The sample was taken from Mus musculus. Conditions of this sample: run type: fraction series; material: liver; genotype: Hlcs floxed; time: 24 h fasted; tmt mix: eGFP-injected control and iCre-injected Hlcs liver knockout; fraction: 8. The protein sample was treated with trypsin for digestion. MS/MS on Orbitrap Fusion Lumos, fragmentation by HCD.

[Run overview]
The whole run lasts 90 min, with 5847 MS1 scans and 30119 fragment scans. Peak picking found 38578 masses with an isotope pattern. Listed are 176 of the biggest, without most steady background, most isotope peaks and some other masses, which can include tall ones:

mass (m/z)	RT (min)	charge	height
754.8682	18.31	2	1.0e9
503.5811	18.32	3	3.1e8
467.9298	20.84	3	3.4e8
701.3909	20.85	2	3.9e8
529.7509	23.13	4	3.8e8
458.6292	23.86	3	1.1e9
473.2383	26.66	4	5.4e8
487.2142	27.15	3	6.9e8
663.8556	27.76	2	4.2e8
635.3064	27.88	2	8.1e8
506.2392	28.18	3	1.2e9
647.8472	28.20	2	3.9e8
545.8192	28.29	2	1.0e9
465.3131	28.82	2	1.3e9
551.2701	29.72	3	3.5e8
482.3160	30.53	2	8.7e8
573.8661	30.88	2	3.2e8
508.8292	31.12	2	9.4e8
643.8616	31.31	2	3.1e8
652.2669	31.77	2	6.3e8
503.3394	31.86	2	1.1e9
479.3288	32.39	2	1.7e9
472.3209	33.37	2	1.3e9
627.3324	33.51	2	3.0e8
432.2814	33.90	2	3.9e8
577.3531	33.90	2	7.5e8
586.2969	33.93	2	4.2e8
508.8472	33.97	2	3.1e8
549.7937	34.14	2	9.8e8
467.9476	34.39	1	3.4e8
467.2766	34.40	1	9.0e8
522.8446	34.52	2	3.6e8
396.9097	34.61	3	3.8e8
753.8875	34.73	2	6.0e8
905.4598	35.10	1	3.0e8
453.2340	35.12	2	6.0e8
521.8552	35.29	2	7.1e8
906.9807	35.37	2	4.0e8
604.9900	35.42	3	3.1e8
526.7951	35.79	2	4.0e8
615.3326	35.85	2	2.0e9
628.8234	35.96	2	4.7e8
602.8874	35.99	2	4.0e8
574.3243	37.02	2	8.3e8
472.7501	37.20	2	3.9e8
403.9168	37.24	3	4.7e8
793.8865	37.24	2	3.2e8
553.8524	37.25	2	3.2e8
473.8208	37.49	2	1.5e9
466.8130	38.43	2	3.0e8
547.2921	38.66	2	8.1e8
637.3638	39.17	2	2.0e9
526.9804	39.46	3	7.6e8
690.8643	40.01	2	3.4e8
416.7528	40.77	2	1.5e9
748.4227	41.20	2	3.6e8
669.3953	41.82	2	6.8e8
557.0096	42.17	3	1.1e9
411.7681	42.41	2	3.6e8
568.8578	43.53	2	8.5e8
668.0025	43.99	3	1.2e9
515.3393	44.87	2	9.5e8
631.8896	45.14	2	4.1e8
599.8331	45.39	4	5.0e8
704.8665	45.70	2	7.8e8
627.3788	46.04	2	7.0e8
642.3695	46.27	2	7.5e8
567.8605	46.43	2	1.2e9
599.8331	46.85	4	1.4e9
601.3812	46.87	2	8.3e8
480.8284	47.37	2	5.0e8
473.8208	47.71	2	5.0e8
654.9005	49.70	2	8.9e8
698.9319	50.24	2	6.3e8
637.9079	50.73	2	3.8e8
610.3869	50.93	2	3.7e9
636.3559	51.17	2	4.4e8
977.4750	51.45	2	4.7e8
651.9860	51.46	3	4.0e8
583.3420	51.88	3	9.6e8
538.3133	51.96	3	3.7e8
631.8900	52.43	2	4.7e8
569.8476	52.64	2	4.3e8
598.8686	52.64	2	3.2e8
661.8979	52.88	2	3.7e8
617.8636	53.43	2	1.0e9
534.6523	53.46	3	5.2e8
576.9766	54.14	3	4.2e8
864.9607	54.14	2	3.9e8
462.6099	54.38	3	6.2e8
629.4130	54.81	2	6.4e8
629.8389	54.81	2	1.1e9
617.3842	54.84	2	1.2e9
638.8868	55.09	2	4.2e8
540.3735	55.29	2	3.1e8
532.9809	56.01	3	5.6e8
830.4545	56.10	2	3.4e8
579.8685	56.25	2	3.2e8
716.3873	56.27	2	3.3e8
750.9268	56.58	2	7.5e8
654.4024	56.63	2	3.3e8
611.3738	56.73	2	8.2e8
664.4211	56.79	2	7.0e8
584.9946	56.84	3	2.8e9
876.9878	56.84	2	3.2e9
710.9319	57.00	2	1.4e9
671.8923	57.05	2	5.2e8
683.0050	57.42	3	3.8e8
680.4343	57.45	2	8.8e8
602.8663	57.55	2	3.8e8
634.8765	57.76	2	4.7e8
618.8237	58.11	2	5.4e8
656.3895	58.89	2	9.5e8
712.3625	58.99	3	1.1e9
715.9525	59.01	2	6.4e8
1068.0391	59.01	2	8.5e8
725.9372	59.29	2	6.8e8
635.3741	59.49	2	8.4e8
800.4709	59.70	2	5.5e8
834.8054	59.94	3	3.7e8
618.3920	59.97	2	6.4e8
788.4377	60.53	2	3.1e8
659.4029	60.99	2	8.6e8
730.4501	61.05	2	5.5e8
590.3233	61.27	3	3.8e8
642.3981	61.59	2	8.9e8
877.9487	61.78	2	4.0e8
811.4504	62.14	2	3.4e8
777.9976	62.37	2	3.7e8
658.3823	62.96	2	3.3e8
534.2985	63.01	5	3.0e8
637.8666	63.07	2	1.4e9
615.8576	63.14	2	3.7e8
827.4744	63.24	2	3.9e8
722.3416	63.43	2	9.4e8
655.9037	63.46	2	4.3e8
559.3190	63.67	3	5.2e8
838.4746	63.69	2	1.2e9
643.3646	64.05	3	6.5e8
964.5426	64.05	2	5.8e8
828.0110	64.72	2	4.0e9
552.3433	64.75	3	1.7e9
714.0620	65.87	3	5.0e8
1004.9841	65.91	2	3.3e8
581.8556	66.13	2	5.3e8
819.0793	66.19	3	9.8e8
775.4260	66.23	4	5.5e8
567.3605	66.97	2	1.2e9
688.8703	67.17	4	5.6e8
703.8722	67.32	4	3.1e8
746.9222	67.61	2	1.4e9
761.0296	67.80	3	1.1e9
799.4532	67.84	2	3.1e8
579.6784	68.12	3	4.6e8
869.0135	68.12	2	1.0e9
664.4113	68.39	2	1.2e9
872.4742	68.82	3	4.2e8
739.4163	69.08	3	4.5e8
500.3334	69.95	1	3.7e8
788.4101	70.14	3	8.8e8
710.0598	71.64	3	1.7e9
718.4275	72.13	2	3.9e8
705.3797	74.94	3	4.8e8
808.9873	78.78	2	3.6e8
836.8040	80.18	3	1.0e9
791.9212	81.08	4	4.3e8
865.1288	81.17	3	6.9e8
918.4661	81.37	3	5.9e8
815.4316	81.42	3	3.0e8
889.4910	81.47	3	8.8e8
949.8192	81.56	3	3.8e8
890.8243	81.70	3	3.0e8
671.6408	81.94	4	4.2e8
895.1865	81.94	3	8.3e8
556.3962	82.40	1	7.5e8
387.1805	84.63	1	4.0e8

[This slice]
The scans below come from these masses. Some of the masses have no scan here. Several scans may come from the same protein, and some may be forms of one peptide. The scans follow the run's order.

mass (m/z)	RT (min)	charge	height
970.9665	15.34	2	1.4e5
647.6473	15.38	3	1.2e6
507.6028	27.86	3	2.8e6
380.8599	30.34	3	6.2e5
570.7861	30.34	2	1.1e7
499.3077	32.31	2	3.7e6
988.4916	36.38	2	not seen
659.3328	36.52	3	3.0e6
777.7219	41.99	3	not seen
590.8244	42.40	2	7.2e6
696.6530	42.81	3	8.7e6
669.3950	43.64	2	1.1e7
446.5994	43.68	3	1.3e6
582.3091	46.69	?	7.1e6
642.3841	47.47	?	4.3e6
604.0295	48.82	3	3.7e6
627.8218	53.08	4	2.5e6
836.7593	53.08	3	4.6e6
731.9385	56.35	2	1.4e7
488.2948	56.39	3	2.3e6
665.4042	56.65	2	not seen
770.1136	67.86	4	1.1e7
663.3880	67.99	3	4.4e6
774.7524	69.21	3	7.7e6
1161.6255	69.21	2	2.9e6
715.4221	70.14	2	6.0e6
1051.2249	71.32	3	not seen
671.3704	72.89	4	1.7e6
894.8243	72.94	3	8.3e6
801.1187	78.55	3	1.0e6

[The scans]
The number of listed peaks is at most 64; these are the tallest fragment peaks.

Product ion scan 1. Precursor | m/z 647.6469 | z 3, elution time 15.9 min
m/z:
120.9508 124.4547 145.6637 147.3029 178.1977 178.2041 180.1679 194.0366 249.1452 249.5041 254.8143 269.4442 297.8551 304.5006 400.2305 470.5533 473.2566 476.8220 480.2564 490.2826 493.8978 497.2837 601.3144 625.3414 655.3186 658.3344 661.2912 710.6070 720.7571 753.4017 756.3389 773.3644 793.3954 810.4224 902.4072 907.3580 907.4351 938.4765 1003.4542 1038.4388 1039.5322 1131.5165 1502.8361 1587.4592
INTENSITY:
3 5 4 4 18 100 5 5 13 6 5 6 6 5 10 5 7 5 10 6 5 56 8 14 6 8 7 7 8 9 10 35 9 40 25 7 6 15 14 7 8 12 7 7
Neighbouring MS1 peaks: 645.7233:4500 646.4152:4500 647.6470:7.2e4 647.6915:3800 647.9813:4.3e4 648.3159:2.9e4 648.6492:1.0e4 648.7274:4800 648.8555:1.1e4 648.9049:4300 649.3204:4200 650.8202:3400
Best hit: (tmt)-ENQGDETQGQQPPQR [confident]
Protein: Y-box-binding protein 1 (Ybx1, P62960)
Annotated peaks: 249.1452 = y4++; 400.2305 = y3+; 473.2566 = b2+; 480.2564 = y4-NH3+; 497.2837 = y4+; 601.3144 = b3+; 625.3414 = y5+; 658.3344 = b4+; 753.4017 = y6+; 756.3389 = b5-NH3+; 773.3644 = b5+; 793.3954 = y7-NH3+; 810.4224 = y7+; 902.4072 = b6+; 938.4765 = y8+; 1003.4542 = b7+; 1039.5322 = y9+; 1131.5165 = b8+

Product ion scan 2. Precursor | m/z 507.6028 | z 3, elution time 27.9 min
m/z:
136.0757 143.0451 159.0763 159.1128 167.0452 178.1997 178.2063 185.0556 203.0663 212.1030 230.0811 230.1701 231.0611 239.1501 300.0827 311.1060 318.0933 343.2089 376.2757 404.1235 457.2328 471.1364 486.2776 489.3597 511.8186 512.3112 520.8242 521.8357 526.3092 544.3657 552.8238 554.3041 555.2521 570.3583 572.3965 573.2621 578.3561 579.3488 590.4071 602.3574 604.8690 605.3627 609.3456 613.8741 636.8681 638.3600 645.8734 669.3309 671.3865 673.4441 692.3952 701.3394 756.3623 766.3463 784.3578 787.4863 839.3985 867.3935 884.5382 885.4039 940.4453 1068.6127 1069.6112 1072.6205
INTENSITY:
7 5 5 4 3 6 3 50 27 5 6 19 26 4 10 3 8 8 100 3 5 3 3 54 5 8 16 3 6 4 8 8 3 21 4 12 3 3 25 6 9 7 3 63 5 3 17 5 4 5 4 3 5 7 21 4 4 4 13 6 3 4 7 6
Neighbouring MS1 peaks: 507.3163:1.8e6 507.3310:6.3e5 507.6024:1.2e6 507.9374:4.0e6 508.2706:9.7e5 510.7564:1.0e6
Best hit: DDSVRPNM(ox)TLK(tmt) [confident]
Protein: Intermembrane lipid transfer protein VPS13C (Vps13c, Q8BX70)
Annotated peaks: 203.0663 = a2+; 212.1030 = internal PN; 230.1701 = cleaved tag; 231.0611 = b2+; 300.0827 = b3-H2O+; 318.0933 = b3+; 343.2089 = internal SVR; 376.2757 = y1+; 489.3597 = y2+; 520.8242 = y7-CH4SO++; 552.8238 = y7++; 555.2521 = b5-H2O+; 570.3583 = y8-CH4SO++; 572.3965 = y3-H2O+; 573.2621 = b5+; 590.4071 = y3+; 602.3574 = y8++; 613.8741 = y9-CH4SO++; 636.8681 = y9-H2O++; 645.8734 = y9++; 673.4441 = y4-CH4SO+; 756.3623 = a7+; 766.3463 = b7-H2O+; 784.3578 = b7+; 787.4863 = y5-CH4SO+; 867.3935 = b8-CH4SO+; 884.5382 = y6-CH4SO+

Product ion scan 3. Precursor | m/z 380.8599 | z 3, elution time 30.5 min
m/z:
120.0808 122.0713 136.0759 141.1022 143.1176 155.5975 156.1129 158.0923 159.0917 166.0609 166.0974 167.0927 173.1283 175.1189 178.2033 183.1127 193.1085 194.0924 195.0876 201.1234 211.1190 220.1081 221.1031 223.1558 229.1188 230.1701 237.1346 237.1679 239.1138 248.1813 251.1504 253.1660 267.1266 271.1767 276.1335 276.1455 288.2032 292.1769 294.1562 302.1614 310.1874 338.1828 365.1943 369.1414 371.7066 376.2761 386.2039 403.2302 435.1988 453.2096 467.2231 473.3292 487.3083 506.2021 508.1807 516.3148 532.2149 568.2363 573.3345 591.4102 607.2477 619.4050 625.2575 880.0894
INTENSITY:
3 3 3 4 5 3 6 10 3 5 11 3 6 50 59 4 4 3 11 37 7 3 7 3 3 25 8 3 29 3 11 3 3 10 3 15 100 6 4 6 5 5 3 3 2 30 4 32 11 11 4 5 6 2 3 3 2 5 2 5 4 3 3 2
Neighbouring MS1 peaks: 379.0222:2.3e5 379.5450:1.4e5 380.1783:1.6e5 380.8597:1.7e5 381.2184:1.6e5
Best hit: HTVDDGLDIR [confident]
Protein: Cullin-associated NEDD8-dissociated protein 1 (Cand1, Q6ZQ38)
Annotated peaks: 158.0923 = y1-NH3+; 173.1283 = internal TV-CO; 175.1189 = y1+; 183.1127 = internal TV-H2O; 201.1234 = internal TV; 211.1190 = a2+; 221.1031 = b2-H2O+; 229.1188 = internal LD; 239.1138 = b2+; 271.1767 = y2-NH3+; 288.2032 = y2+; 310.1874 = a3+; 338.1828 = b3+; 386.2039 = y3-NH3+; 403.2302 = y3+; 435.1988 = b4-H2O+; 453.2096 = b4+; 516.3148 = y4+; 568.2363 = b5+; 573.3345 = y5+; 607.2477 = b6-H2O+; 625.2575 = b6+

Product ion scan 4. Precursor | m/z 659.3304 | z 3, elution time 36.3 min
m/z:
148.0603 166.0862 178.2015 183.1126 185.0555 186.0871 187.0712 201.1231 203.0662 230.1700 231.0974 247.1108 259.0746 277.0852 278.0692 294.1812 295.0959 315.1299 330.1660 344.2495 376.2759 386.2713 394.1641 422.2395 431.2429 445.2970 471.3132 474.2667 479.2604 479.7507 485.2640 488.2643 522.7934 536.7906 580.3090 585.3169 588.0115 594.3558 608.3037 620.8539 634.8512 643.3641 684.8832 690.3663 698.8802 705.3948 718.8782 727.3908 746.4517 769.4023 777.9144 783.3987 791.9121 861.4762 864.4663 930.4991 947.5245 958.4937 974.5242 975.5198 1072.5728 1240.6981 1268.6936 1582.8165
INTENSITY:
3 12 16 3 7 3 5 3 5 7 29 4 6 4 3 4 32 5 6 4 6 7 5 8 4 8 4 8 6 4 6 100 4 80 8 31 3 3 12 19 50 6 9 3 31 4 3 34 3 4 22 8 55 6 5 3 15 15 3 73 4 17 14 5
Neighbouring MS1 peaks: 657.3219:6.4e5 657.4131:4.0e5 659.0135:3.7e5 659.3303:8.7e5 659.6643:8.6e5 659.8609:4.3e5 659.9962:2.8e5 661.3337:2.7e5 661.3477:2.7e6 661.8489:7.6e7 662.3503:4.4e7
Best hit: (tmt)-RPQYSNPPVQGEVM(ox)E [confident]
Protein: Y-box-binding protein 1 (Ybx1, P62960)
Annotated peaks: 148.0603 = y1+; 186.0871 = internal QG; 187.0712 = internal GE; 230.1700 = cleaved tag; 231.0974 = y2-CH4SO+; 247.1108 = internal VM(ox); 277.0852 = y2-H2O+; 294.1812 = internal PPV; 295.0959 = y2+; 315.1299 = internal QGE; 330.1660 = y3-CH4SO+; 386.2713 = b1+; 394.1641 = y3+; 422.2395 = b5-H2O++; 431.2429 = b5++; 479.2604 = b6-H2O++; 479.7507 = b6-NH3++; 488.2643 = b6++; 536.7906 = b7++; 585.3169 = b8++; 594.3558 = b3-NH3+; 608.3037 = internal PPVQGE; 634.8512 = b9++; 690.3663 = b10-NH3++; 698.8802 = b10++; 718.8782 = b11-NH3++; 727.3908 = b11++; 783.3987 = b12-NH3++; 791.9121 = b12++; 861.4762 = b5+; 947.5245 = a6+; 958.4937 = b6-NH3+; 975.5198 = b6+; 1072.5728 = b7+; 1240.6981 = a9+; 1268.6936 = b9+; 1582.8165 = b12+

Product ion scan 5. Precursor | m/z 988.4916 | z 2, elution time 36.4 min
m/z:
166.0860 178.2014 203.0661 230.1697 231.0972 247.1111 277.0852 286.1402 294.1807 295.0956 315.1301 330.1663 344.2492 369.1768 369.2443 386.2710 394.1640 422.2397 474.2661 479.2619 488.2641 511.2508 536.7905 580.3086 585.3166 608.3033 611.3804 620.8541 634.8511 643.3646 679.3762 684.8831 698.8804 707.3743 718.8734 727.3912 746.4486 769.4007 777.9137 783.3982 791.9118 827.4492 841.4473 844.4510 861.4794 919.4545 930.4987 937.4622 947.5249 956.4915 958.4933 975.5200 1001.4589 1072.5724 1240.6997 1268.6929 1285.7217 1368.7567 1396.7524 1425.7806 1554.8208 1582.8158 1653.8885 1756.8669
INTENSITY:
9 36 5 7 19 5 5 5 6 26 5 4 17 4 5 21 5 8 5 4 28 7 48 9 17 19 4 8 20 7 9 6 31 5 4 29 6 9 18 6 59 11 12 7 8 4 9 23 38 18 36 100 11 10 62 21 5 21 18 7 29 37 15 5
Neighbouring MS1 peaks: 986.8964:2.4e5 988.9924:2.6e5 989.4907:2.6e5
The same neutral mass as scan 4, at another charge and at about the same time. The peaks in common include scan 4's b9+, b9++, b10++, b11++, b12+, b12++, y2+ and y3+.
Best hit: (tmt)-RPQYSNPPVQGEVM(ox)E [confident]
Protein: Y-box-binding protein 1 (Ybx1, P62960)
Annotated peaks: 230.1697 = cleaved tag; 231.0972 = y2-CH4SO+; 247.1111 = internal VM(ox); 277.0852 = y2-H2O+; 286.1402 = internal GEV; 294.1807 = internal PPV; 295.0956 = y2+; 315.1301 = internal QGE; 330.1663 = y3-CH4SO+; 386.2710 = b1+; 394.1640 = y3+; 422.2397 = internal PPVQ; 479.2619 = internal PPVQG; 511.2508 = internal PVQGE; 536.7905 = b7++; 585.3166 = b8++; 608.3033 = internal PPVQGE; 611.3804 = b3+; 634.8511 = b9++; 698.8804 = b10++; 718.8734 = b11-NH3++; 727.3912 = b11++; 783.3982 = b12-NH3++; 791.9118 = b12++; 841.4473 = b13++; 844.4510 = b5-NH3+; 861.4794 = b5+; 937.4622 = y9-CH4SO+; 947.5249 = a6+; 956.4915 = p-CH4SO++; 958.4933 = b6-NH3+; 975.5200 = b6+; 1001.4589 = y9+; 1072.5724 = b7+; 1240.6997 = a9+; 1268.6929 = b9+; 1368.7567 = a10+; 1396.7524 = b10+; 1554.8208 = a12+; 1582.8158 = b12+

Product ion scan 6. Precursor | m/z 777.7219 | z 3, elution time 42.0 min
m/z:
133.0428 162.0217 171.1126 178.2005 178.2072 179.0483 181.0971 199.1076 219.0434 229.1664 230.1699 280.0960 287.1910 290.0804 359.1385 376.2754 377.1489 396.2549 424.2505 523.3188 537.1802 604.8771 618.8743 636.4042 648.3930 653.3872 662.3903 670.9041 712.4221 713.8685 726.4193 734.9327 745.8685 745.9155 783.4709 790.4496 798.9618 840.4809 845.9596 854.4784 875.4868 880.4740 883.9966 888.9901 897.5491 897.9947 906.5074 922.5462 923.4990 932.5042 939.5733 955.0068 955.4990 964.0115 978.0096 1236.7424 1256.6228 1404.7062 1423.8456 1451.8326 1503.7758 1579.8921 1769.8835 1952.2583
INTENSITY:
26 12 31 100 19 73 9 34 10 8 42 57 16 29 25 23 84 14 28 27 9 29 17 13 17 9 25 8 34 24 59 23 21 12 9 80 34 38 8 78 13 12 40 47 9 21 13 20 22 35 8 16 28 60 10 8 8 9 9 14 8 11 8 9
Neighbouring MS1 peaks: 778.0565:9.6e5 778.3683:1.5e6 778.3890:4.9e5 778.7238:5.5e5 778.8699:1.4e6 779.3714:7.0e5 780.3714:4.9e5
Best hit: (tmt)-GHVLFRPTVSQQQSC(cam)PTC(cam) [confident]
Protein: Inter-alpha-trypsin inhibitor heavy chain H1 (Itih1, Q61702)
Annotated peaks: 133.0428 = immonium C(cam); 171.1126 = internal PT-CO; 179.0483 = y1+; 181.0971 = internal PT-H2O; 199.1076 = internal PT; 230.1699 = cleaved tag; 280.0960 = y2+; 287.1910 = b1+; 359.1385 = y3-H2O+; 377.1489 = y3+; 396.2549 = a2+; 424.2505 = b2+; 523.3188 = b3+; 537.1802 = y4+; 618.8743 = b9++; 636.4042 = b4+; 653.3872 = b10-H2O++; 662.3903 = b10++; 726.4193 = b11++; 783.4709 = b5+; 790.4496 = b12++; 845.9596 = b13-NH3++; 854.4784 = b13++; 888.9901 = b14-H2O++; 897.9947 = b14++; 922.5462 = b6-NH3+; 939.5733 = b6+; 978.0096 = b15++; 1236.7424 = b9+; 1423.8456 = a11+; 1451.8326 = b11+; 1579.8921 = b12+

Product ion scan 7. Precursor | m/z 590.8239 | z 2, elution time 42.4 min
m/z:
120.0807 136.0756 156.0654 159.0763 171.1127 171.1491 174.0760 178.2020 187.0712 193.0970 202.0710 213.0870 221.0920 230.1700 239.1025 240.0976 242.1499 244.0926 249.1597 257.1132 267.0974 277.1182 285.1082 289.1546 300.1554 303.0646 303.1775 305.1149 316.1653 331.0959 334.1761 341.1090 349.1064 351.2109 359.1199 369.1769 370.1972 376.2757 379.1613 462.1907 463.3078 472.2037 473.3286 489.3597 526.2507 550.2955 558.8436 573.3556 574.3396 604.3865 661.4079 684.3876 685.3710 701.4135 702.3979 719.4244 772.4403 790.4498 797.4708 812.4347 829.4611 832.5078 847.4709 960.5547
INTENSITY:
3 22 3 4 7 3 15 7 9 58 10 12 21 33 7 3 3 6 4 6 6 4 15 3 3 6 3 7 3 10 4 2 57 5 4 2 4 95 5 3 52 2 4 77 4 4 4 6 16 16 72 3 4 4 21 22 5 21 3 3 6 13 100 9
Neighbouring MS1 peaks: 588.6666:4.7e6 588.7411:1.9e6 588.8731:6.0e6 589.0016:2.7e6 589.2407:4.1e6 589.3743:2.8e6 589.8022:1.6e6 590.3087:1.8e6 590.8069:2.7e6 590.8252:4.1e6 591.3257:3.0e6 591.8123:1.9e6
Best hit: GYIGEGDIK(tmt) [confident]
Protein: Acyl-coenzyme A thioesterase 8 (Acot8, P58137)
Annotated peaks: 136.0756 = immonium Y; 159.0763 = internal GE-CO; 171.1127 = internal IG; 187.0712 = internal GE; 193.0970 = a2+; 221.0920 = b2+; 230.1700 = cleaved tag; 244.0926 = internal GEG; 300.1554 = internal IGE; 316.1653 = b3-H2O+; 334.1761 = b3+; 359.1199 = internal GEGD; 376.2757 = y1+; 489.3597 = y2+; 604.3865 = y3+; 661.4079 = y4+; 772.4403 = y5-H2O+; 790.4498 = y5+; 829.4611 = y6-H2O+; 847.4709 = y6+; 960.5547 = y7+

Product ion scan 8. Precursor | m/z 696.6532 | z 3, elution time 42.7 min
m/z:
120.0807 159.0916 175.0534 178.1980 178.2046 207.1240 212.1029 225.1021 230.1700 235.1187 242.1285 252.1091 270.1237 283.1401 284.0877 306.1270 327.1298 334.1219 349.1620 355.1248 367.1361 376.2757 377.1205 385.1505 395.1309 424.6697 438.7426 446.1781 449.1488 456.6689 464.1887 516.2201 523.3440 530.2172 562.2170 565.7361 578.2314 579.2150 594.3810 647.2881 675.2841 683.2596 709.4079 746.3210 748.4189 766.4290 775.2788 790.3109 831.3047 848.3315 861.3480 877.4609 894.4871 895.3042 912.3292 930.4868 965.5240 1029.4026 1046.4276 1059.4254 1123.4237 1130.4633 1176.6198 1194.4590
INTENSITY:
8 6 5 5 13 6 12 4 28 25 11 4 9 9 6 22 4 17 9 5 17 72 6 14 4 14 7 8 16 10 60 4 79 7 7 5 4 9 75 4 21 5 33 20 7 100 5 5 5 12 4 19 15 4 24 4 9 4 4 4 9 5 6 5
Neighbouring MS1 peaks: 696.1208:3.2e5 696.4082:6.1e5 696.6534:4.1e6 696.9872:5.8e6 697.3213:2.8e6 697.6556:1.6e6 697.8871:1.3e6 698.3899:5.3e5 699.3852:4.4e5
Best hit: M(ox)WDPHNDPNAQGDAFK(tmt) [fairly confident]
Protein: U1 small nuclear ribonucleoprotein 70 kDa (Snrnp70, Q62376)
Annotated peaks: 120.0807 = immonium F; 159.0916 = immonium W; 207.1240 = internal PH-CO; 212.1029 = internal PN; 230.1700 = cleaved tag; 235.1187 = internal PH; 252.1091 = internal HN; 270.1237 = b2-CH4SO+; 283.1401 = internal PNA; 306.1270 = a2+; 327.1298 = internal NDP; 334.1219 = b2+; 349.1620 = internal PHN; 367.1361 = internal HND; 376.2757 = y1+; 385.1505 = b3-CH4SO+; 438.7426 = y6-H2O++; 449.1488 = b3+; 456.6689 = b7++; 464.1887 = internal DPHN; 523.3440 = y2+; 562.2170 = b9++; 594.3810 = y3+; 675.2841 = internal PHNDPN; 683.2596 = b5+; 709.4079 = y4+; 748.4189 = y5-H2O+; 766.4290 = y5+; 848.3315 = b15-NH3++; 877.4609 = y6-NH3+; 894.4871 = y6+; 895.3042 = b7-NH3+; 912.3292 = b7+; 965.5240 = y7+; 1059.4254 = b9-CH4SO+; 1123.4237 = b9+; 1130.4633 = b10-CH4SO+; 1176.6198 = y9+; 1194.4590 = b10+

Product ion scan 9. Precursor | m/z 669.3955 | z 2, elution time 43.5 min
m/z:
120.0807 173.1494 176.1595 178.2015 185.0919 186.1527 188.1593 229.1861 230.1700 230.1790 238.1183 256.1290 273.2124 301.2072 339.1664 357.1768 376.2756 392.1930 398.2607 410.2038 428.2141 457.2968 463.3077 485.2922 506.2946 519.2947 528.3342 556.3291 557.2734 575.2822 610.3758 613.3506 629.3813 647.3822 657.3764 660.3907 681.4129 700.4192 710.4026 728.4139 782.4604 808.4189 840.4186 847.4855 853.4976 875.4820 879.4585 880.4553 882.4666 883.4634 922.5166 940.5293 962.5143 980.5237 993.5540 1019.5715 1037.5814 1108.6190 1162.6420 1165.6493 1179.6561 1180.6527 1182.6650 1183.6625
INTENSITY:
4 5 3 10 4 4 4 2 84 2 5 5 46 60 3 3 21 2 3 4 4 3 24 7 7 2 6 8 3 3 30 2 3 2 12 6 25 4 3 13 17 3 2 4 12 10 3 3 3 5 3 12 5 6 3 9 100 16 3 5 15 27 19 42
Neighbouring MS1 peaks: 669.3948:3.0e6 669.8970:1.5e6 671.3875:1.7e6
Best hit: (tmt)-APSATAFSK(tmt) [confident]
Protein: Cobl-like 1 (Cobll1, B1AZ26)
Annotated peaks: 120.0807 = immonium F; 185.0919 = internal PS; 230.1700 = cleaved tag; 238.1183 = internal PSA-H2O; 256.1290 = internal PSA; 273.2124 = a1+; 301.2072 = b1+; 357.1768 = internal PSAT; 376.2756 = y1+; 398.2607 = b2+; 428.2141 = internal PSATA; 457.2968 = a3+; 463.3077 = y2+; 485.2922 = b3+; 519.2947 = y8++; 528.3342 = a4+; 556.3291 = b4+; 575.2822 = internal PSATAF; 610.3758 = y3+; 629.3813 = a5+; 657.3764 = b5+; 660.3907 = p-H2O++; 681.4129 = y4+; 700.4192 = a6+; 710.4026 = b6-H2O+; 728.4139 = b6+; 782.4604 = y5+; 847.4855 = a7+; 853.4976 = y6+; 875.4820 = b7+; 922.5166 = y7-H2O+; 940.5293 = y7+; 962.5143 = b8+; 1019.5715 = y8-H2O+; 1037.5814 = y8+

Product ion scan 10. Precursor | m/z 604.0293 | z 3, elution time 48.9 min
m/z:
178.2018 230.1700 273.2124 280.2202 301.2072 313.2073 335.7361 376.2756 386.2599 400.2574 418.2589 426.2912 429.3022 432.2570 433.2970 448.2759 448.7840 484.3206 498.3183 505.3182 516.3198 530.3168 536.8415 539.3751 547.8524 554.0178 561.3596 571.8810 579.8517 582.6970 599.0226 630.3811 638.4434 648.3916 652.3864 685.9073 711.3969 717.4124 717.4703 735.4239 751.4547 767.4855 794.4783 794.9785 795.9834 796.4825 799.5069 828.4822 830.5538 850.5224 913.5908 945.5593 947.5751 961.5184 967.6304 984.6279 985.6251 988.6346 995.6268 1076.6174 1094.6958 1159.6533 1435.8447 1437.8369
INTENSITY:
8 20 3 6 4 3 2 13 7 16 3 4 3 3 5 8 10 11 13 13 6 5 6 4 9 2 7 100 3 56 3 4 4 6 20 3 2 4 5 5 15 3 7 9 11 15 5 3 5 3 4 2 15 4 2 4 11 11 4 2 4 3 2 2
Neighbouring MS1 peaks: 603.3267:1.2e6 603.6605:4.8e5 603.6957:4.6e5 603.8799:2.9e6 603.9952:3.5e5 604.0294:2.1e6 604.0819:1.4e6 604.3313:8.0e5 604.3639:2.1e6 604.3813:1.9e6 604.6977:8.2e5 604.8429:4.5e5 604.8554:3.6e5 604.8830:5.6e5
Best hit: (tmt)-K(tmt)M(ox)EPVVFEK(tmt) [confident]
Protein: Stromal membrane-associated protein 2 (Smap2, Q7TN29)
Annotated peaks: 230.1700 = cleaved tag; 376.2756 = y1+; 432.2570 = b3++; 505.3182 = y2+; 530.3168 = b5++; 579.8517 = b6++; 582.6970 = p-CH4SO+++; 652.3864 = y3+; 751.4547 = y4+; 799.5069 = b3-CH4SO+; 850.5224 = y5+; 947.5751 = y6+; 995.6268 = b5-CH4SO+; 1076.6174 = y7+; 1094.6958 = b6-CH4SO+; 1159.6533 = y8-CH4SO+

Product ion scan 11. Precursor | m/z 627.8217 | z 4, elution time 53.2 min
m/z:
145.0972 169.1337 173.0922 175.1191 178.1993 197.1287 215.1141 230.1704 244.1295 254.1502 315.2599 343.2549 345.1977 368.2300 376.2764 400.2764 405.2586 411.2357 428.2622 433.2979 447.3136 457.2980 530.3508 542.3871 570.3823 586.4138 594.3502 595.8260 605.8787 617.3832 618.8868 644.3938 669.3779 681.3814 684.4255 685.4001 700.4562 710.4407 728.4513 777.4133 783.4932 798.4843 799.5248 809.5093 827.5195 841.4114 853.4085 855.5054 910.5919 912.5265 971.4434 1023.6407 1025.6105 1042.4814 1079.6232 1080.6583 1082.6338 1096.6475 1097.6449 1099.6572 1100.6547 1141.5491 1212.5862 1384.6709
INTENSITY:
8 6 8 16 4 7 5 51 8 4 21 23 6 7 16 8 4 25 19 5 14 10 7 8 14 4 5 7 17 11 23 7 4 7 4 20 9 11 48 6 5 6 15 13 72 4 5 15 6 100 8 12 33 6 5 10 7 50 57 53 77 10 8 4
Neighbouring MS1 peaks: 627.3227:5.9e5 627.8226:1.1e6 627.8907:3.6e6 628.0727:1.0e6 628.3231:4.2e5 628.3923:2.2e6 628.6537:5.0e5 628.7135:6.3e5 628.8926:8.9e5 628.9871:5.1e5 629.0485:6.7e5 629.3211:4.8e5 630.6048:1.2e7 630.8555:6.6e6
Best hit: TAAVALQEEREDAVALC(cam)SM(ox)AK(tmt) [fairly confident]
Protein: Isobutyryl-CoA dehydrogenase, mitochondrial (Acad8, Q9D7B6)
Annotated peaks: 145.0972 = a2+; 173.0922 = b2+; 230.1704 = cleaved tag; 244.1295 = b3+; 376.2764 = y1+; 447.3136 = y2+; 530.3508 = y3-CH4SO+; 594.3502 = y3+; 617.3832 = y4-CH4SO+; 681.3814 = y4+; 777.4133 = y5-CH4SO+; 841.4114 = y5+; 1384.6709 = b13+

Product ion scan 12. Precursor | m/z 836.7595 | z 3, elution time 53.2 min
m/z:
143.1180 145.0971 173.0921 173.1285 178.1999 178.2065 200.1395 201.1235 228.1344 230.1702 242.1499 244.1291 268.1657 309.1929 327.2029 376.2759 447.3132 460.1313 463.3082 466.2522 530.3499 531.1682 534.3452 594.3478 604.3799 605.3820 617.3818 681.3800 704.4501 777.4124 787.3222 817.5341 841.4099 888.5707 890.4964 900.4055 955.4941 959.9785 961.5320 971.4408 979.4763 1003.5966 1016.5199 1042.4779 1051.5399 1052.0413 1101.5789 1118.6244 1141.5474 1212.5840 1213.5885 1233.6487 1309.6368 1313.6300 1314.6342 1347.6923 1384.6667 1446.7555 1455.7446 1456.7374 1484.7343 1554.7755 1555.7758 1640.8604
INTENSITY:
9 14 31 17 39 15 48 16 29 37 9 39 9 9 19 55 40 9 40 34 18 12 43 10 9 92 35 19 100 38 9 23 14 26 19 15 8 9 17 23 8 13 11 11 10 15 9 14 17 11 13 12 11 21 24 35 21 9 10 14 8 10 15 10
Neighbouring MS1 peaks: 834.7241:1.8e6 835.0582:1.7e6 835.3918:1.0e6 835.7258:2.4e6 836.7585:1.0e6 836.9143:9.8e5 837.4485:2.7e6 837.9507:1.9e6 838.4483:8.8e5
Same neutral mass as scan 11, at another charge and at about the same time. The peaks in common include that scan's b2+, b3+, b13+, y1+, y2+, y3+, y4+ and y5+.
Best hit: TAAVALQEEREDAVALC(cam)SM(ox)AK(tmt) [confident]
Protein: Isobutyryl-CoA dehydrogenase, mitochondrial (Acad8, Q9D7B6)
Annotated peaks: 145.0971 = a2+; 173.0921 = b2+; 230.1702 = cleaved tag; 242.1499 = internal AAV; 244.1291 = b3+; 376.2759 = y1+; 447.3132 = y2+; 530.3499 = y3-CH4SO+; 594.3478 = y3+; 617.3818 = y4-CH4SO+; 681.3800 = y4+; 777.4124 = y5-CH4SO+; 841.4099 = y5+; 890.4964 = y6-CH4SO+; 961.5320 = y7-CH4SO+; 1313.6300 = b12+; 1314.6342 = b12+ iso1; 1384.6667 = b13+; 1554.7755 = b15+; 1555.7758 = b15+ iso1

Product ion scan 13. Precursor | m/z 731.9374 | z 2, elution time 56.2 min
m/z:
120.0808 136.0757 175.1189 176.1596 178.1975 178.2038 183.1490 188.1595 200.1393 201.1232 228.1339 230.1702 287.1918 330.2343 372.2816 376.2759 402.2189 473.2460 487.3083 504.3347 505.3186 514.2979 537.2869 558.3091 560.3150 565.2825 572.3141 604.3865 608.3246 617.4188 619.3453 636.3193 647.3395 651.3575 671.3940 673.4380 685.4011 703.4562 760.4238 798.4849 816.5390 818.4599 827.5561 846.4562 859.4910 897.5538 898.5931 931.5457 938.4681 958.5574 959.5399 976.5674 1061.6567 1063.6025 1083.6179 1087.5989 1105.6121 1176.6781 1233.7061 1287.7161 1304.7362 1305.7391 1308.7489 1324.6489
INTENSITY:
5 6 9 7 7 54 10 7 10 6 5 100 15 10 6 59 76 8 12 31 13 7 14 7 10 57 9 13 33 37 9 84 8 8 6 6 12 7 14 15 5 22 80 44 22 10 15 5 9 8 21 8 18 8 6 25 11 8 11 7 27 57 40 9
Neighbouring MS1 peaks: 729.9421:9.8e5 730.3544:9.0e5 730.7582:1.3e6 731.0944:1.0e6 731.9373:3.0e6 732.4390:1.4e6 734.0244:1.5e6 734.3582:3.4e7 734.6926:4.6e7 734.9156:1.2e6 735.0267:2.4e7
Best hit: (tmt)-GISC(cam)IVVEK(tmt) [confident]
Protein: Isobutyryl-CoA dehydrogenase, mitochondrial (Acad8, Q9D7B6)
Annotated peaks: 230.1702 = cleaved tag; 287.1918 = b1+; 372.2816 = a2+; 376.2759 = y1+; 487.3083 = b3+; 505.3186 = y2+; 604.3865 = y3+; 619.3453 = a4+; 647.3395 = b4+; 703.4562 = y4+; 760.4238 = b5+; 816.5390 = y5+; 859.4910 = b6+; 958.5574 = b7+; 959.5399 = y6-NH3+; 976.5674 = y6+; 1063.6025 = y7+; 1087.5989 = b8+; 1176.6781 = y8+
Probable second peptide in the scan: (tmt)-GDYAPILQK(tmt) (2+, m/z 731.94): 402.2189 = b2+; 504.3347 = y2+; 565.2825 = b3+; 617.4188 = y3+; 636.3193 = b4+; 827.5561 = y5+; 846.4562 = b6+; 898.5931 = y6+; 1061.6567 = y7+

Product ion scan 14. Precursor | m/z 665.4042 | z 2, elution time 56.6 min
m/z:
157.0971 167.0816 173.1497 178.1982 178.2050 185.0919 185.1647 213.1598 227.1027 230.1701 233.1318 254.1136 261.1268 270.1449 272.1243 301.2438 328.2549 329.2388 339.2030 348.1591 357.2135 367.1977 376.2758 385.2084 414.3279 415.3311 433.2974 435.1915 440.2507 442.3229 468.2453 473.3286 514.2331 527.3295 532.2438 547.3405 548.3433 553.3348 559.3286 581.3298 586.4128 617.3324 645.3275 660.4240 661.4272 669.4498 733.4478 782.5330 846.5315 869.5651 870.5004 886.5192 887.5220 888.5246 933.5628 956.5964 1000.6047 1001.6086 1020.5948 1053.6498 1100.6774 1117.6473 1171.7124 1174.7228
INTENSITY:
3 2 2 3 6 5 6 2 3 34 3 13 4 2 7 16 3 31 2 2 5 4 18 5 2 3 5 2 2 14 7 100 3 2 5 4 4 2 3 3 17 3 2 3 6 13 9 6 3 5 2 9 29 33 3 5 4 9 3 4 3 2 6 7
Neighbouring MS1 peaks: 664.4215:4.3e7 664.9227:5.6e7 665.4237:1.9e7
Best hit: VLPSSLM(ox)LPK(tmt) [confident]
Protein: Citramalyl-CoA lyase, mitochondrial (Clybl, Q8R4N0)
Annotated peaks: 185.1647 = a2+; 213.1598 = b2+; 230.1701 = cleaved tag; 254.1136 = internal PSS-H2O; 272.1243 = internal PSS; 348.1591 = internal SLM(ox); 376.2758 = y1+; 385.2084 = internal LPSS; 435.1915 = internal SSLM(ox); 473.3286 = y2+; 527.3295 = y8-CH4SO++; 532.2438 = internal PSSLM(ox); 559.3286 = y8++; 586.4128 = y3+; 645.3275 = internal PSSLM(ox)L; 669.4498 = y4-CH4SO+; 733.4478 = y4+; 782.5330 = y5-CH4SO+; 846.5315 = y5+; 869.5651 = y6-CH4SO+; 933.5628 = y6+; 956.5964 = y7-CH4SO+; 1020.5948 = y7+; 1053.6498 = y8-CH4SO+; 1117.6473 = y8+

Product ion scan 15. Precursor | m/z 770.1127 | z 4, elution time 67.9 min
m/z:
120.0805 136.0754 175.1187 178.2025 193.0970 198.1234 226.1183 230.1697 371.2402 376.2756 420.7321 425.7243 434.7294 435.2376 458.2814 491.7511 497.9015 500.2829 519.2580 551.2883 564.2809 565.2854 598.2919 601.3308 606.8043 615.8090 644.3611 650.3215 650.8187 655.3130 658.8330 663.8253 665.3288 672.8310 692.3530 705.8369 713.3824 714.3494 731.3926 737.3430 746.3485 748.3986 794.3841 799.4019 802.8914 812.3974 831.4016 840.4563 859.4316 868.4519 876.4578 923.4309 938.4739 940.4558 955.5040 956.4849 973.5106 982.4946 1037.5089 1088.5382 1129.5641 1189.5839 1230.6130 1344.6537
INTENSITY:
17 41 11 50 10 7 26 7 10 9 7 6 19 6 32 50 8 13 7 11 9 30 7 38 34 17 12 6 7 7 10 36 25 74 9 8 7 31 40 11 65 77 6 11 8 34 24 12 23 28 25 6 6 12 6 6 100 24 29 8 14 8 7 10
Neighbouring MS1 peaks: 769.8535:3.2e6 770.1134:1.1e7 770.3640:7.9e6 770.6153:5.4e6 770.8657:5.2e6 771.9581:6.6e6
Best hit: (tmt)-LDWSHNFTNM(ox)LGYTDPQFTELM(ox)R [confident]
Protein: Citrate synthase, mitochondrial (Cs, Q9CZU6)
Annotated peaks: 120.0805 = immonium F; 136.0754 = immonium Y; 175.1187 = y1+; 198.1234 = internal PQ-CO; 226.1183 = internal PQ; 230.1697 = cleaved tag; 371.2402 = y3-CH4SO+; 425.7243 = b5-H2O++; 434.7294 = b5++; 435.2376 = y3+; 458.2814 = b2+; 491.7511 = b6++; 500.2829 = y4-CH4SO+; 519.2580 = y8++; 564.2809 = y4+; 565.2854 = b7++; 601.3308 = y5-CH4SO+; 606.8043 = b8-H2O++; 615.8090 = b8++; 644.3611 = b3+; 663.8253 = b9-H2O++; 665.3288 = y5+; 672.8310 = b9++; 713.3824 = b4-H2O+; 731.3926 = b4+; 737.3430 = y12++; 746.3485 = b10++; 748.3986 = y6-CH4SO+; 794.3841 = y6-H2O+; 802.8914 = b11++; 812.3974 = y6+; 831.4016 = b12++; 840.4563 = a5+; 868.4519 = b5+; 876.4578 = y7-CH4SO+; 923.4309 = y7-NH3+; 940.4558 = y7+; 973.5106 = y8-CH4SO+; 982.4946 = b6+; 1037.5089 = y8+; 1088.5382 = y9-CH4SO+; 1129.5641 = b7+; 1189.5839 = y10-CH4SO+; 1230.6130 = b8+; 1344.6537 = b9+

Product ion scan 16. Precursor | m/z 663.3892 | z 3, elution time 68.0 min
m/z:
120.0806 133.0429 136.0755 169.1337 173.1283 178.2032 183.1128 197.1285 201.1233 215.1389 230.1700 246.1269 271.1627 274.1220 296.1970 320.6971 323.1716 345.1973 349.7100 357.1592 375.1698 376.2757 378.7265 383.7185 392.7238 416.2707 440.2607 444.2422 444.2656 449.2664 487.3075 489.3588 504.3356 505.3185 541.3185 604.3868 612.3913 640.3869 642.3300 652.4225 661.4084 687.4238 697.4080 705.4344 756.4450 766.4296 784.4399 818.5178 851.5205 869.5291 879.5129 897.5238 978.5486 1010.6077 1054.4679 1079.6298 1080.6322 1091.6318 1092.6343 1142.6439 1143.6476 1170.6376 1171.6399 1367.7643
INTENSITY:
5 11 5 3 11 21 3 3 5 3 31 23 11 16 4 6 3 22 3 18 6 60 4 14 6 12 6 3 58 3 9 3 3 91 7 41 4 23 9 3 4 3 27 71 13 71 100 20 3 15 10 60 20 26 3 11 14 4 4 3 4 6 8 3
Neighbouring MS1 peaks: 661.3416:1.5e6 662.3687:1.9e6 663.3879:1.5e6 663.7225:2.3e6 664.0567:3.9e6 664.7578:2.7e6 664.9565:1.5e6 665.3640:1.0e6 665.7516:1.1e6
Best hit: (tmt)-DVPVGSIIC(cam)ITVEK(tmt) [confident]
Protein: Dihydrolipoyllysine-residue acetyltransferase component of pyruvate dehydrogenase complex, mitochondrial (Dlat, Q8BMF4)
Annotated peaks: 133.0429 = immonium C(cam); 169.1337 = internal VP-CO; 173.1283 = internal SI-CO; 183.1128 = internal SI-H2O; 197.1285 = internal VP; 201.1233 = internal SI; 215.1389 = internal IT; 230.1700 = cleaved tag; 246.1269 = internal IC(cam)-CO; 274.1220 = internal IC(cam); 296.1970 = internal VPV; 345.1973 = b1+; 357.1592 = internal C(cam)IT-H2O; 375.1698 = internal C(cam)IT; 376.2757 = y1+; 416.2707 = a2+; 444.2656 = b2+; 487.3075 = y2-H2O+; 505.3185 = y2+; 541.3185 = b3+; 604.3868 = y3+; 612.3913 = a4+; 640.3869 = b4+; 687.4238 = y4-H2O+; 697.4080 = b5+; 705.4344 = y4+; 756.4450 = a6+; 766.4296 = b6-H2O+; 784.4399 = b6+; 818.5178 = y5+; 869.5291 = a7+; 879.5129 = b7-H2O+; 897.5238 = b7+; 978.5486 = y6+; 1010.6077 = b8+; 1091.6318 = y7+; 1092.6343 = y7+ iso1; 1142.6439 = a9+; 1170.6376 = b9+; 1171.6399 = b9+ iso1

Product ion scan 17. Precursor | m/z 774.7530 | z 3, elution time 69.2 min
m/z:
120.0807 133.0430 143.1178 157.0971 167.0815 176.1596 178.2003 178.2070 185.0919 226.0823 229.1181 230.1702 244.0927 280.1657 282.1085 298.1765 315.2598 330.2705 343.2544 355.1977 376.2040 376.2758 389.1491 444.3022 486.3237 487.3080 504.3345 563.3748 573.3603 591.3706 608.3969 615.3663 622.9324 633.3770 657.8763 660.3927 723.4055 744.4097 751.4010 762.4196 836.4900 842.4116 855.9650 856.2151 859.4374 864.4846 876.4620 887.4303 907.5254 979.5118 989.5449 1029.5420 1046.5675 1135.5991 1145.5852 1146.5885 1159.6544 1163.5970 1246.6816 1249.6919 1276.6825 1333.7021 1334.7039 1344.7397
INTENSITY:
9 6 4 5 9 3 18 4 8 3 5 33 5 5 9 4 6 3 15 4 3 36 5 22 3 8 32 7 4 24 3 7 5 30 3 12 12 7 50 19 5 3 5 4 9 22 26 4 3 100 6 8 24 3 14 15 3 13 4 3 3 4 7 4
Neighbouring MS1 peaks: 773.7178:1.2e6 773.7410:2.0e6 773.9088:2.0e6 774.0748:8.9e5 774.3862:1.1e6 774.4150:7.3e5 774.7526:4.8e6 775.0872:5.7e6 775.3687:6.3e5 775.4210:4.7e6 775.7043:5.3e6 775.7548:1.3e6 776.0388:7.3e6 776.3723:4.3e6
Best hit: (tmt)-ITFC(cam)IDPSLGLNEEQK(tmt) [confident]
Protein: Isobutyryl-CoA dehydrogenase, mitochondrial (Acad8, Q9D7B6)
Annotated peaks: 120.0807 = immonium F; 133.0430 = immonium C(cam); 157.0971 = internal PS-CO; 167.0815 = internal PS-H2O; 185.0919 = internal PS; 226.0823 = internal NE-H2O; 229.1181 = internal ID; 230.1702 = cleaved tag; 244.0927 = internal NE; 280.1657 = internal PSL-H2O; 298.1765 = internal PSL; 315.2598 = a1+; 343.2544 = b1+; 355.1977 = internal PSLG; 376.2758 = y1+; 389.1491 = internal C(cam)ID; 444.3022 = b2+; 486.3237 = y2-H2O+; 487.3080 = y2-NH3+; 504.3345 = y2+; 563.3748 = a3+; 573.3603 = b3-H2O+; 591.3706 = b3+; 615.3663 = y3-H2O+; 633.3770 = y3+; 723.4055 = a4+; 744.4097 = y4-H2O+; 751.4010 = b4+; 762.4196 = y4+; 836.4900 = a5+; 859.4374 = y5-NH3+; 864.4846 = b5+; 876.4620 = y5+; 979.5118 = b6+; 989.5449 = y6+; 1029.5420 = y7-NH3+; 1046.5675 = y7+; 1135.5991 = a8+; 1145.5852 = b8-H2O+; 1146.5885 = b8-H2O+ iso1; 1159.6544 = y8+; 1163.5970 = b8+; 1246.6816 = y9+; 1276.6825 = b9+; 1333.7021 = b10+

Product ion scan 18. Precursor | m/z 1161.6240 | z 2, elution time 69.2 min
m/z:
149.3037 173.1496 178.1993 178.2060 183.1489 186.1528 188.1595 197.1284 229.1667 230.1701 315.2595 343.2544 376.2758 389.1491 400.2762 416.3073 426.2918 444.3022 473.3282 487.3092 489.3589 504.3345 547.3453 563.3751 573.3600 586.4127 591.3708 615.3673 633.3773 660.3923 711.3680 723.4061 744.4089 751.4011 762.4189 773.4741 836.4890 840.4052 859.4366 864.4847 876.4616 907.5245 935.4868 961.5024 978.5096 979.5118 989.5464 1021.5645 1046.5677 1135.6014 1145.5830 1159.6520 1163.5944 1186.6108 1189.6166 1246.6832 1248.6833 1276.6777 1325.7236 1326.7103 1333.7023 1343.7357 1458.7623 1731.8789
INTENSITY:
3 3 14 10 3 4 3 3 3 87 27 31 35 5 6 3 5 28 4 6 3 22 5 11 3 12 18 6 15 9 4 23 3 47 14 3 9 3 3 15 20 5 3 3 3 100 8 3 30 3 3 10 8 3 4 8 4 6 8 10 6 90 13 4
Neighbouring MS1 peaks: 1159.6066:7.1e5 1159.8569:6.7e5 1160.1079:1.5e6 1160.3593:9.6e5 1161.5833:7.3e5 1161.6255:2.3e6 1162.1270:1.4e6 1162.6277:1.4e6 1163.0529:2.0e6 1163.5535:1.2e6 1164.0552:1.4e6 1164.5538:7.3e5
Same neutral mass as scan 17, at another charge and at about the same time. Recurring here: that scan's y2+, y3+, y4+, y5+, y6+, y7+, y8+ and y9+.
Best hit: (tmt)-ITFC(cam)IDPSLGLNEEQK(tmt) [confident]
Protein: Isobutyryl-CoA dehydrogenase, mitochondrial (Acad8, Q9D7B6)
Annotated peaks: 230.1701 = cleaved tag; 315.2595 = a1+; 343.2544 = b1+; 376.2758 = y1+; 389.1491 = internal C(cam)ID; 416.3073 = a2+; 426.2918 = b2-H2O+; 444.3022 = b2+; 487.3092 = y2-NH3+; 504.3345 = y2+; 563.3751 = a3+; 573.3600 = b3-H2O+; 591.3708 = b3+; 615.3673 = y3-H2O+; 633.3773 = y3+; 723.4061 = a4+; 744.4089 = y4-H2O+; 751.4011 = b4+; 762.4189 = y4+; 836.4890 = a5+; 859.4366 = y5-NH3+; 864.4847 = b5+; 876.4616 = y5+; 961.5024 = b6-H2O+; 979.5118 = b6+; 989.5464 = y6+; 1046.5677 = y7+; 1135.6014 = a8+; 1145.5830 = b8-H2O+; 1159.6520 = y8+; 1163.5944 = b8+; 1246.6832 = y9+; 1248.6833 = a9+; 1276.6777 = b9+; 1325.7236 = y10-H2O+; 1326.7103 = y10-NH3+; 1333.7023 = b10+; 1343.7357 = y10+; 1458.7623 = y11+; 1731.8789 = y13+

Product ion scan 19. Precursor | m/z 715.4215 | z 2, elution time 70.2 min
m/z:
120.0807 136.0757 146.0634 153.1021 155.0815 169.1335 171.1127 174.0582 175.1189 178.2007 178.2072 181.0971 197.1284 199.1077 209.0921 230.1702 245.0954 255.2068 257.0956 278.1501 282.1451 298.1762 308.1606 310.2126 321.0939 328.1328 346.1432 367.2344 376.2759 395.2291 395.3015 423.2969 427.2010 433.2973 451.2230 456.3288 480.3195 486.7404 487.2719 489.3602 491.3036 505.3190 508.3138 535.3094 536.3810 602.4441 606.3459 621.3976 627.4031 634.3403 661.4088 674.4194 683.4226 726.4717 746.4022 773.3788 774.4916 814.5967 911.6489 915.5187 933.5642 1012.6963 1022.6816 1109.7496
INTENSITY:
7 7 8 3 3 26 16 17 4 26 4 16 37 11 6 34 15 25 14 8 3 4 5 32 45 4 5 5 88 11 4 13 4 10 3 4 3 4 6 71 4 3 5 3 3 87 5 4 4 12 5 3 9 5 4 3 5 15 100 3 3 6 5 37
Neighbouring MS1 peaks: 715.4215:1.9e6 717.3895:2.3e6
Best hit: (ac)-MM(ox)PTPVILLK(tmt) [fairly confident]
Protein: T-complex protein 1 subunit eta (Cct7, P80313)
Annotated peaks: 146.0634 = a1+; 169.1335 = internal PV-CO; 171.1127 = internal PT-CO; 174.0582 = b1+; 181.0971 = internal PT-H2O; 197.1284 = internal PV; 199.1077 = internal PT; 230.1702 = cleaved tag; 245.0954 = internal M(ox)P; 257.0956 = b2-CH4SO+; 298.1762 = internal TPV; 310.2126 = internal PVI; 321.0939 = b2+; 328.1328 = internal M(ox)PT-H2O; 346.1432 = internal M(ox)PT; 376.2759 = y1+; 395.2291 = internal PTPV; 423.2969 = internal PVIL; 456.3288 = y6++; 489.3602 = y2+; 508.3138 = internal PTPVI; 536.3810 = internal PVILL; 602.4441 = y3+; 621.3976 = internal PTPVIL; 683.4226 = p-CH4SO++; 814.5967 = y5+; 911.6489 = y6+; 1012.6963 = y7+; 1109.7496 = y8+

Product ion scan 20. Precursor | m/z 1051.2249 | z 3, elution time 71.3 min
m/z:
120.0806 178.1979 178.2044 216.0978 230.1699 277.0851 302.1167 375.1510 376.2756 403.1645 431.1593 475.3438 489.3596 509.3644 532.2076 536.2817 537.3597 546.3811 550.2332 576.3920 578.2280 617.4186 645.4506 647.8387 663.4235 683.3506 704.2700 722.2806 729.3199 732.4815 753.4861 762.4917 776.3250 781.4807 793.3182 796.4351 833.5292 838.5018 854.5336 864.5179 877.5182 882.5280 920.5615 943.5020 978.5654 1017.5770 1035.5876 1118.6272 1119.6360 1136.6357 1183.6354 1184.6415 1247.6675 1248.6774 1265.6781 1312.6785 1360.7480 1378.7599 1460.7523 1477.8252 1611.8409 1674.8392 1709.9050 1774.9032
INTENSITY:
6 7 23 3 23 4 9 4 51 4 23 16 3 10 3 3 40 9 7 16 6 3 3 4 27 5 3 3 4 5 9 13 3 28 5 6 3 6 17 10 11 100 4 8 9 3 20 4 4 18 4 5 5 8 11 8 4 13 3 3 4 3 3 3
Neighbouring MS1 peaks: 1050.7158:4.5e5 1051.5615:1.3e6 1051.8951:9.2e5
Best hit: (tmt)-PPLPFTPGM(ox)EFSGAVLETGTDVSTVK(tmt) [tentative]; (tmt)-PPLPFTP(ox)GMEFSGAVLETGTDVSTVK(tmt) [doubtful]
Protein: Quinone oxidoreductase-like protein 2 (Cryzl2, Q3UNZ8)
Annotated peaks (first sequence): 120.0806 = immonium F; 216.0978 = internal SGA; 230.1699 = cleaved tag; 277.0851 = internal M(ox)E; 302.1167 = internal PGM(ox); 375.1510 = internal TGTD; 376.2756 = y1+; 403.1645 = internal TPGM(ox); 431.1593 = internal PGM(ox)E; 475.3438 = y2+; 509.3644 = a3+; 537.3597 = b3+; 576.3920 = y3+; 578.2280 = internal PGM(ox)EF; 663.4235 = y4+; 753.4861 = a5+; 762.4917 = y5+; 781.4807 = b5+; 854.5336 = a6+; 864.5179 = b6-H2O+; 877.5182 = y6+; 882.5280 = b6+; 978.5654 = y7+; 1017.5770 = y8-H2O+; 1035.5876 = y8+; 1118.6272 = y9-H2O+; 1119.6360 = b9-CH4SO+; 1136.6357 = y9+; 1183.6354 = b9+; 1184.6415 = b9+ iso1; 1247.6675 = y10-H2O+; 1248.6774 = b10-CH4SO+; 1265.6781 = y10+; 1312.6785 = b10+; 1360.7480 = y11-H2O+; 1378.7599 = y11+; 1477.8252 = y12+; 1674.8392 = b14+; 1709.9050 = b15-CH4SO+

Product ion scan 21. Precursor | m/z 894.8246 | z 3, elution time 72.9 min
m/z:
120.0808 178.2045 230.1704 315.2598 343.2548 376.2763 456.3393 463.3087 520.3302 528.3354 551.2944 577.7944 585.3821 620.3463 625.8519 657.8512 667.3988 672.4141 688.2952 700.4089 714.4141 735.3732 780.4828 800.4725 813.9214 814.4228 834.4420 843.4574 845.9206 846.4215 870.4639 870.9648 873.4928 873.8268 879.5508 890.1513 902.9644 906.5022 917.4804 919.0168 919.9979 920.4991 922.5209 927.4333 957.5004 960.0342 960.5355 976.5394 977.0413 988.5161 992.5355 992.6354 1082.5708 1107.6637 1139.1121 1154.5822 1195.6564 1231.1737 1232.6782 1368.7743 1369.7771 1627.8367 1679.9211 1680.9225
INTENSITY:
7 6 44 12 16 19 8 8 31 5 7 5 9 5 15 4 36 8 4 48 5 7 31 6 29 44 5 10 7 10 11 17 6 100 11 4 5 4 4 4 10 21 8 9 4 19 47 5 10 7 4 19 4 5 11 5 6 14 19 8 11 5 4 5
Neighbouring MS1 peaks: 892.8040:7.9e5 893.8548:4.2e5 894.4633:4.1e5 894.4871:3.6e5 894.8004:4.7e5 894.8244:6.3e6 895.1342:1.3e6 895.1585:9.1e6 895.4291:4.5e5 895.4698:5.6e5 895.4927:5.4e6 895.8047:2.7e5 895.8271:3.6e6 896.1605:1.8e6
Best hit: (tmt)-ILEDM(ox)RPVDNFDLVLFGSK(tmt) [confident]
Protein: Inter-alpha-trypsin inhibitor heavy chain H1 (Itih1, Q61702)
Annotated peaks: 120.0808 = immonium F; 230.1704 = cleaved tag; 315.2598 = a1+; 343.2548 = b1+; 376.2763 = y1+; 456.3393 = b2+; 463.3087 = y2+; 520.3302 = y3+; 585.3821 = b3+; 657.8512 = b9++; 667.3988 = y4+; 672.4141 = a4+; 688.2952 = internal PVDNFD; 700.4089 = b4+; 780.4828 = y5+; 845.9206 = b12++; 846.4215 = b12++ iso1; 873.4928 = p-CH4SO+++; 879.5508 = y6+; 992.6354 = y7+; 1107.6637 = y8+; 1368.7743 = y10+; 1369.7771 = y10+ iso1; 1679.9211 = y13+; 1680.9225 = y13+ iso1

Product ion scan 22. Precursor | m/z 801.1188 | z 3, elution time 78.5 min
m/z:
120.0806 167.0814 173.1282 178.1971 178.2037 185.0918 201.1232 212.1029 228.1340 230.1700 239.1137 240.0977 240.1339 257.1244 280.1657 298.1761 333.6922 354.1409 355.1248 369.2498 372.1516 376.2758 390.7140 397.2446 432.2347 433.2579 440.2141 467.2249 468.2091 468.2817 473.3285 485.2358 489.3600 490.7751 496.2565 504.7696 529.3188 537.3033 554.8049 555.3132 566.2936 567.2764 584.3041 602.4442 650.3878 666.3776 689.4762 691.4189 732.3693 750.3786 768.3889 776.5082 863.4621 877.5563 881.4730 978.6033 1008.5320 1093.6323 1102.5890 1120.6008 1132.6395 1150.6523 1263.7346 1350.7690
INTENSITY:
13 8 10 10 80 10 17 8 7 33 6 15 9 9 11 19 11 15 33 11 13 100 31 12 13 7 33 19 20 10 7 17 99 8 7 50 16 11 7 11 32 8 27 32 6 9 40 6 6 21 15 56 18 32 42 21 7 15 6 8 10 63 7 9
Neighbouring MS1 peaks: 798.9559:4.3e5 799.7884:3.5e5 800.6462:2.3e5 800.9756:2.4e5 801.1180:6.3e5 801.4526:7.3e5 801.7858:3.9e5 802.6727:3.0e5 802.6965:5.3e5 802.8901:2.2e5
Best hit: QQDIVPSLVASIGDTTSSLLK(tmt) [confident]
Protein: Intermembrane lipid transfer protein VPS13C (Vps13c, Q8BX70)
Annotated peaks: 167.0814 = internal PS-H2O; 173.1282 = internal SL-CO; 185.0918 = internal PS; 201.1232 = internal SL; 230.1700 = cleaved tag; 239.1137 = b2-H2O+; 240.0977 = b2-NH3+; 257.1244 = b2+; 280.1657 = internal PSL-H2O; 298.1761 = internal PSL; 354.1409 = b3-H2O+; 355.1248 = b3-NH3+; 372.1516 = b3+; 376.2758 = y1+; 397.2446 = internal IVPS; 467.2249 = b4-H2O+; 468.2091 = b4-NH3+; 468.2817 = internal PSLVA; 485.2358 = b4+; 489.3600 = y2+; 555.3132 = internal PSLVAS; 566.2936 = b5-H2O+; 567.2764 = b5-NH3+; 584.3041 = b5+; 602.4442 = y3+; 689.4762 = y4+; 750.3786 = b7-H2O+; 768.3889 = b7+; 776.5082 = y5+; 863.4621 = b8-H2O+; 877.5563 = y6+; 881.4730 = b8+; 978.6033 = y7+; 1093.6323 = y8+; 1120.6008 = b11-H2O+; 1132.6395 = y9-H2O+; 1150.6523 = y9+; 1263.7346 = y10+; 1350.7690 = y11+

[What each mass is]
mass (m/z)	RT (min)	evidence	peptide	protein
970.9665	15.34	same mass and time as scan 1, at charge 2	(tmt)-ENQGDETQGQQPPQR	Ybx1
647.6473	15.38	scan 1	(tmt)-ENQGDETQGQQPPQR	Ybx1
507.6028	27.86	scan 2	DDSVRPNM(ox)TLK(tmt)	Vps13c
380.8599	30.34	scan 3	HTVDDGLDIR	Cand1
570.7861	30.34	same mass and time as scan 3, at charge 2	HTVDDGLDIR	Cand1
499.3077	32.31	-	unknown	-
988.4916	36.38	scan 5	(tmt)-RPQYSNPPVQGEVM(ox)E	Ybx1
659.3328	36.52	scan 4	(tmt)-RPQYSNPPVQGEVM(ox)E	Ybx1
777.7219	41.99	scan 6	(tmt)-GHVLFRPTVSQQQSC(cam)PTC(cam)	Itih1
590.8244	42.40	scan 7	GYIGEGDIK(tmt)	Acot8
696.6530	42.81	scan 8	M(ox)WDPHNDPNAQGDAFK(tmt)	Snrnp70
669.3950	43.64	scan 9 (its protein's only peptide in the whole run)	(tmt)-APSATAFSK(tmt)	Cobll1 (rests on one peptide)
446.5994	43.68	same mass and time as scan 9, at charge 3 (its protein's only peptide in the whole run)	(tmt)-APSATAFSK(tmt)	Cobll1 (rests on one peptide)
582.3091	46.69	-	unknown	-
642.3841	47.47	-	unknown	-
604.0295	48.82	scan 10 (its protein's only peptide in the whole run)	(tmt)-K(tmt)M(ox)EPVVFEK(tmt)	Smap2 (rests on one peptide)
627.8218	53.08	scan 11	TAAVALQEEREDAVALC(cam)SM(ox)AK(tmt)	Acad8
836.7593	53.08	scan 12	TAAVALQEEREDAVALC(cam)SM(ox)AK(tmt)	Acad8
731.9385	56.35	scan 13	(tmt)-GISC(cam)IVVEK(tmt)	Acad8
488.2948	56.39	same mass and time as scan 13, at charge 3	(tmt)-GISC(cam)IVVEK(tmt)	Acad8
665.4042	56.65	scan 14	VLPSSLM(ox)LPK(tmt)	Clybl
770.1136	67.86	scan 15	(tmt)-LDWSHNFTNM(ox)LGYTDPQFTELM(ox)R	Cs
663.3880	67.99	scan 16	(tmt)-DVPVGSIIC(cam)ITVEK(tmt)	Dlat
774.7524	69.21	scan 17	(tmt)-ITFC(cam)IDPSLGLNEEQK(tmt)	Acad8
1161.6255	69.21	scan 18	(tmt)-ITFC(cam)IDPSLGLNEEQK(tmt)	Acad8
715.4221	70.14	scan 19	(ac)-MM(ox)PTPVILLK(tmt)	Cct7
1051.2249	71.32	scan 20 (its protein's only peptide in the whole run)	(tmt)-PPLPFTPGM(ox)EFSGAVLETGTDVSTVK(tmt) (site uncertain)	Cryzl2 (rests on one peptide)
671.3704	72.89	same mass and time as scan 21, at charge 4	(tmt)-ILEDM(ox)RPVDNFDLVLFGSK(tmt)	Itih1
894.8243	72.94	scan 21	(tmt)-ILEDM(ox)RPVDNFDLVLFGSK(tmt)	Itih1
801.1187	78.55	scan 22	QQDIVPSLVASIGDTTSSLLK(tmt)	Vps13c

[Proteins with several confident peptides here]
- Scans 1, 4 and 5: 2 peptides of Y-box-binding protein 1 (Ybx1, P62960). These scans cover residues 203-217 and 263-277 of its 322 residues.
- Scans 2 and 22: 2 peptides of Intermembrane lipid transfer protein VPS13C (Vps13c, Q8BX70). These scans cover residues 588-608 and 2091-2101 of its 3748 residues.
- Scans 6 and 21: 2 peptides of Inter-alpha-trypsin inhibitor heavy chain H1 (Itih1, Q61702). These scans cover residues 227-244 and 315-333 of its 907 residues.
- Scans 11, 12, 13, 17 and 18: 3 peptides of Isobutyryl-CoA dehydrogenase, mitochondrial (Acad8, Q9D7B6). These scans cover residues 29-44, 212-220 and 333-353 of its 413 residues.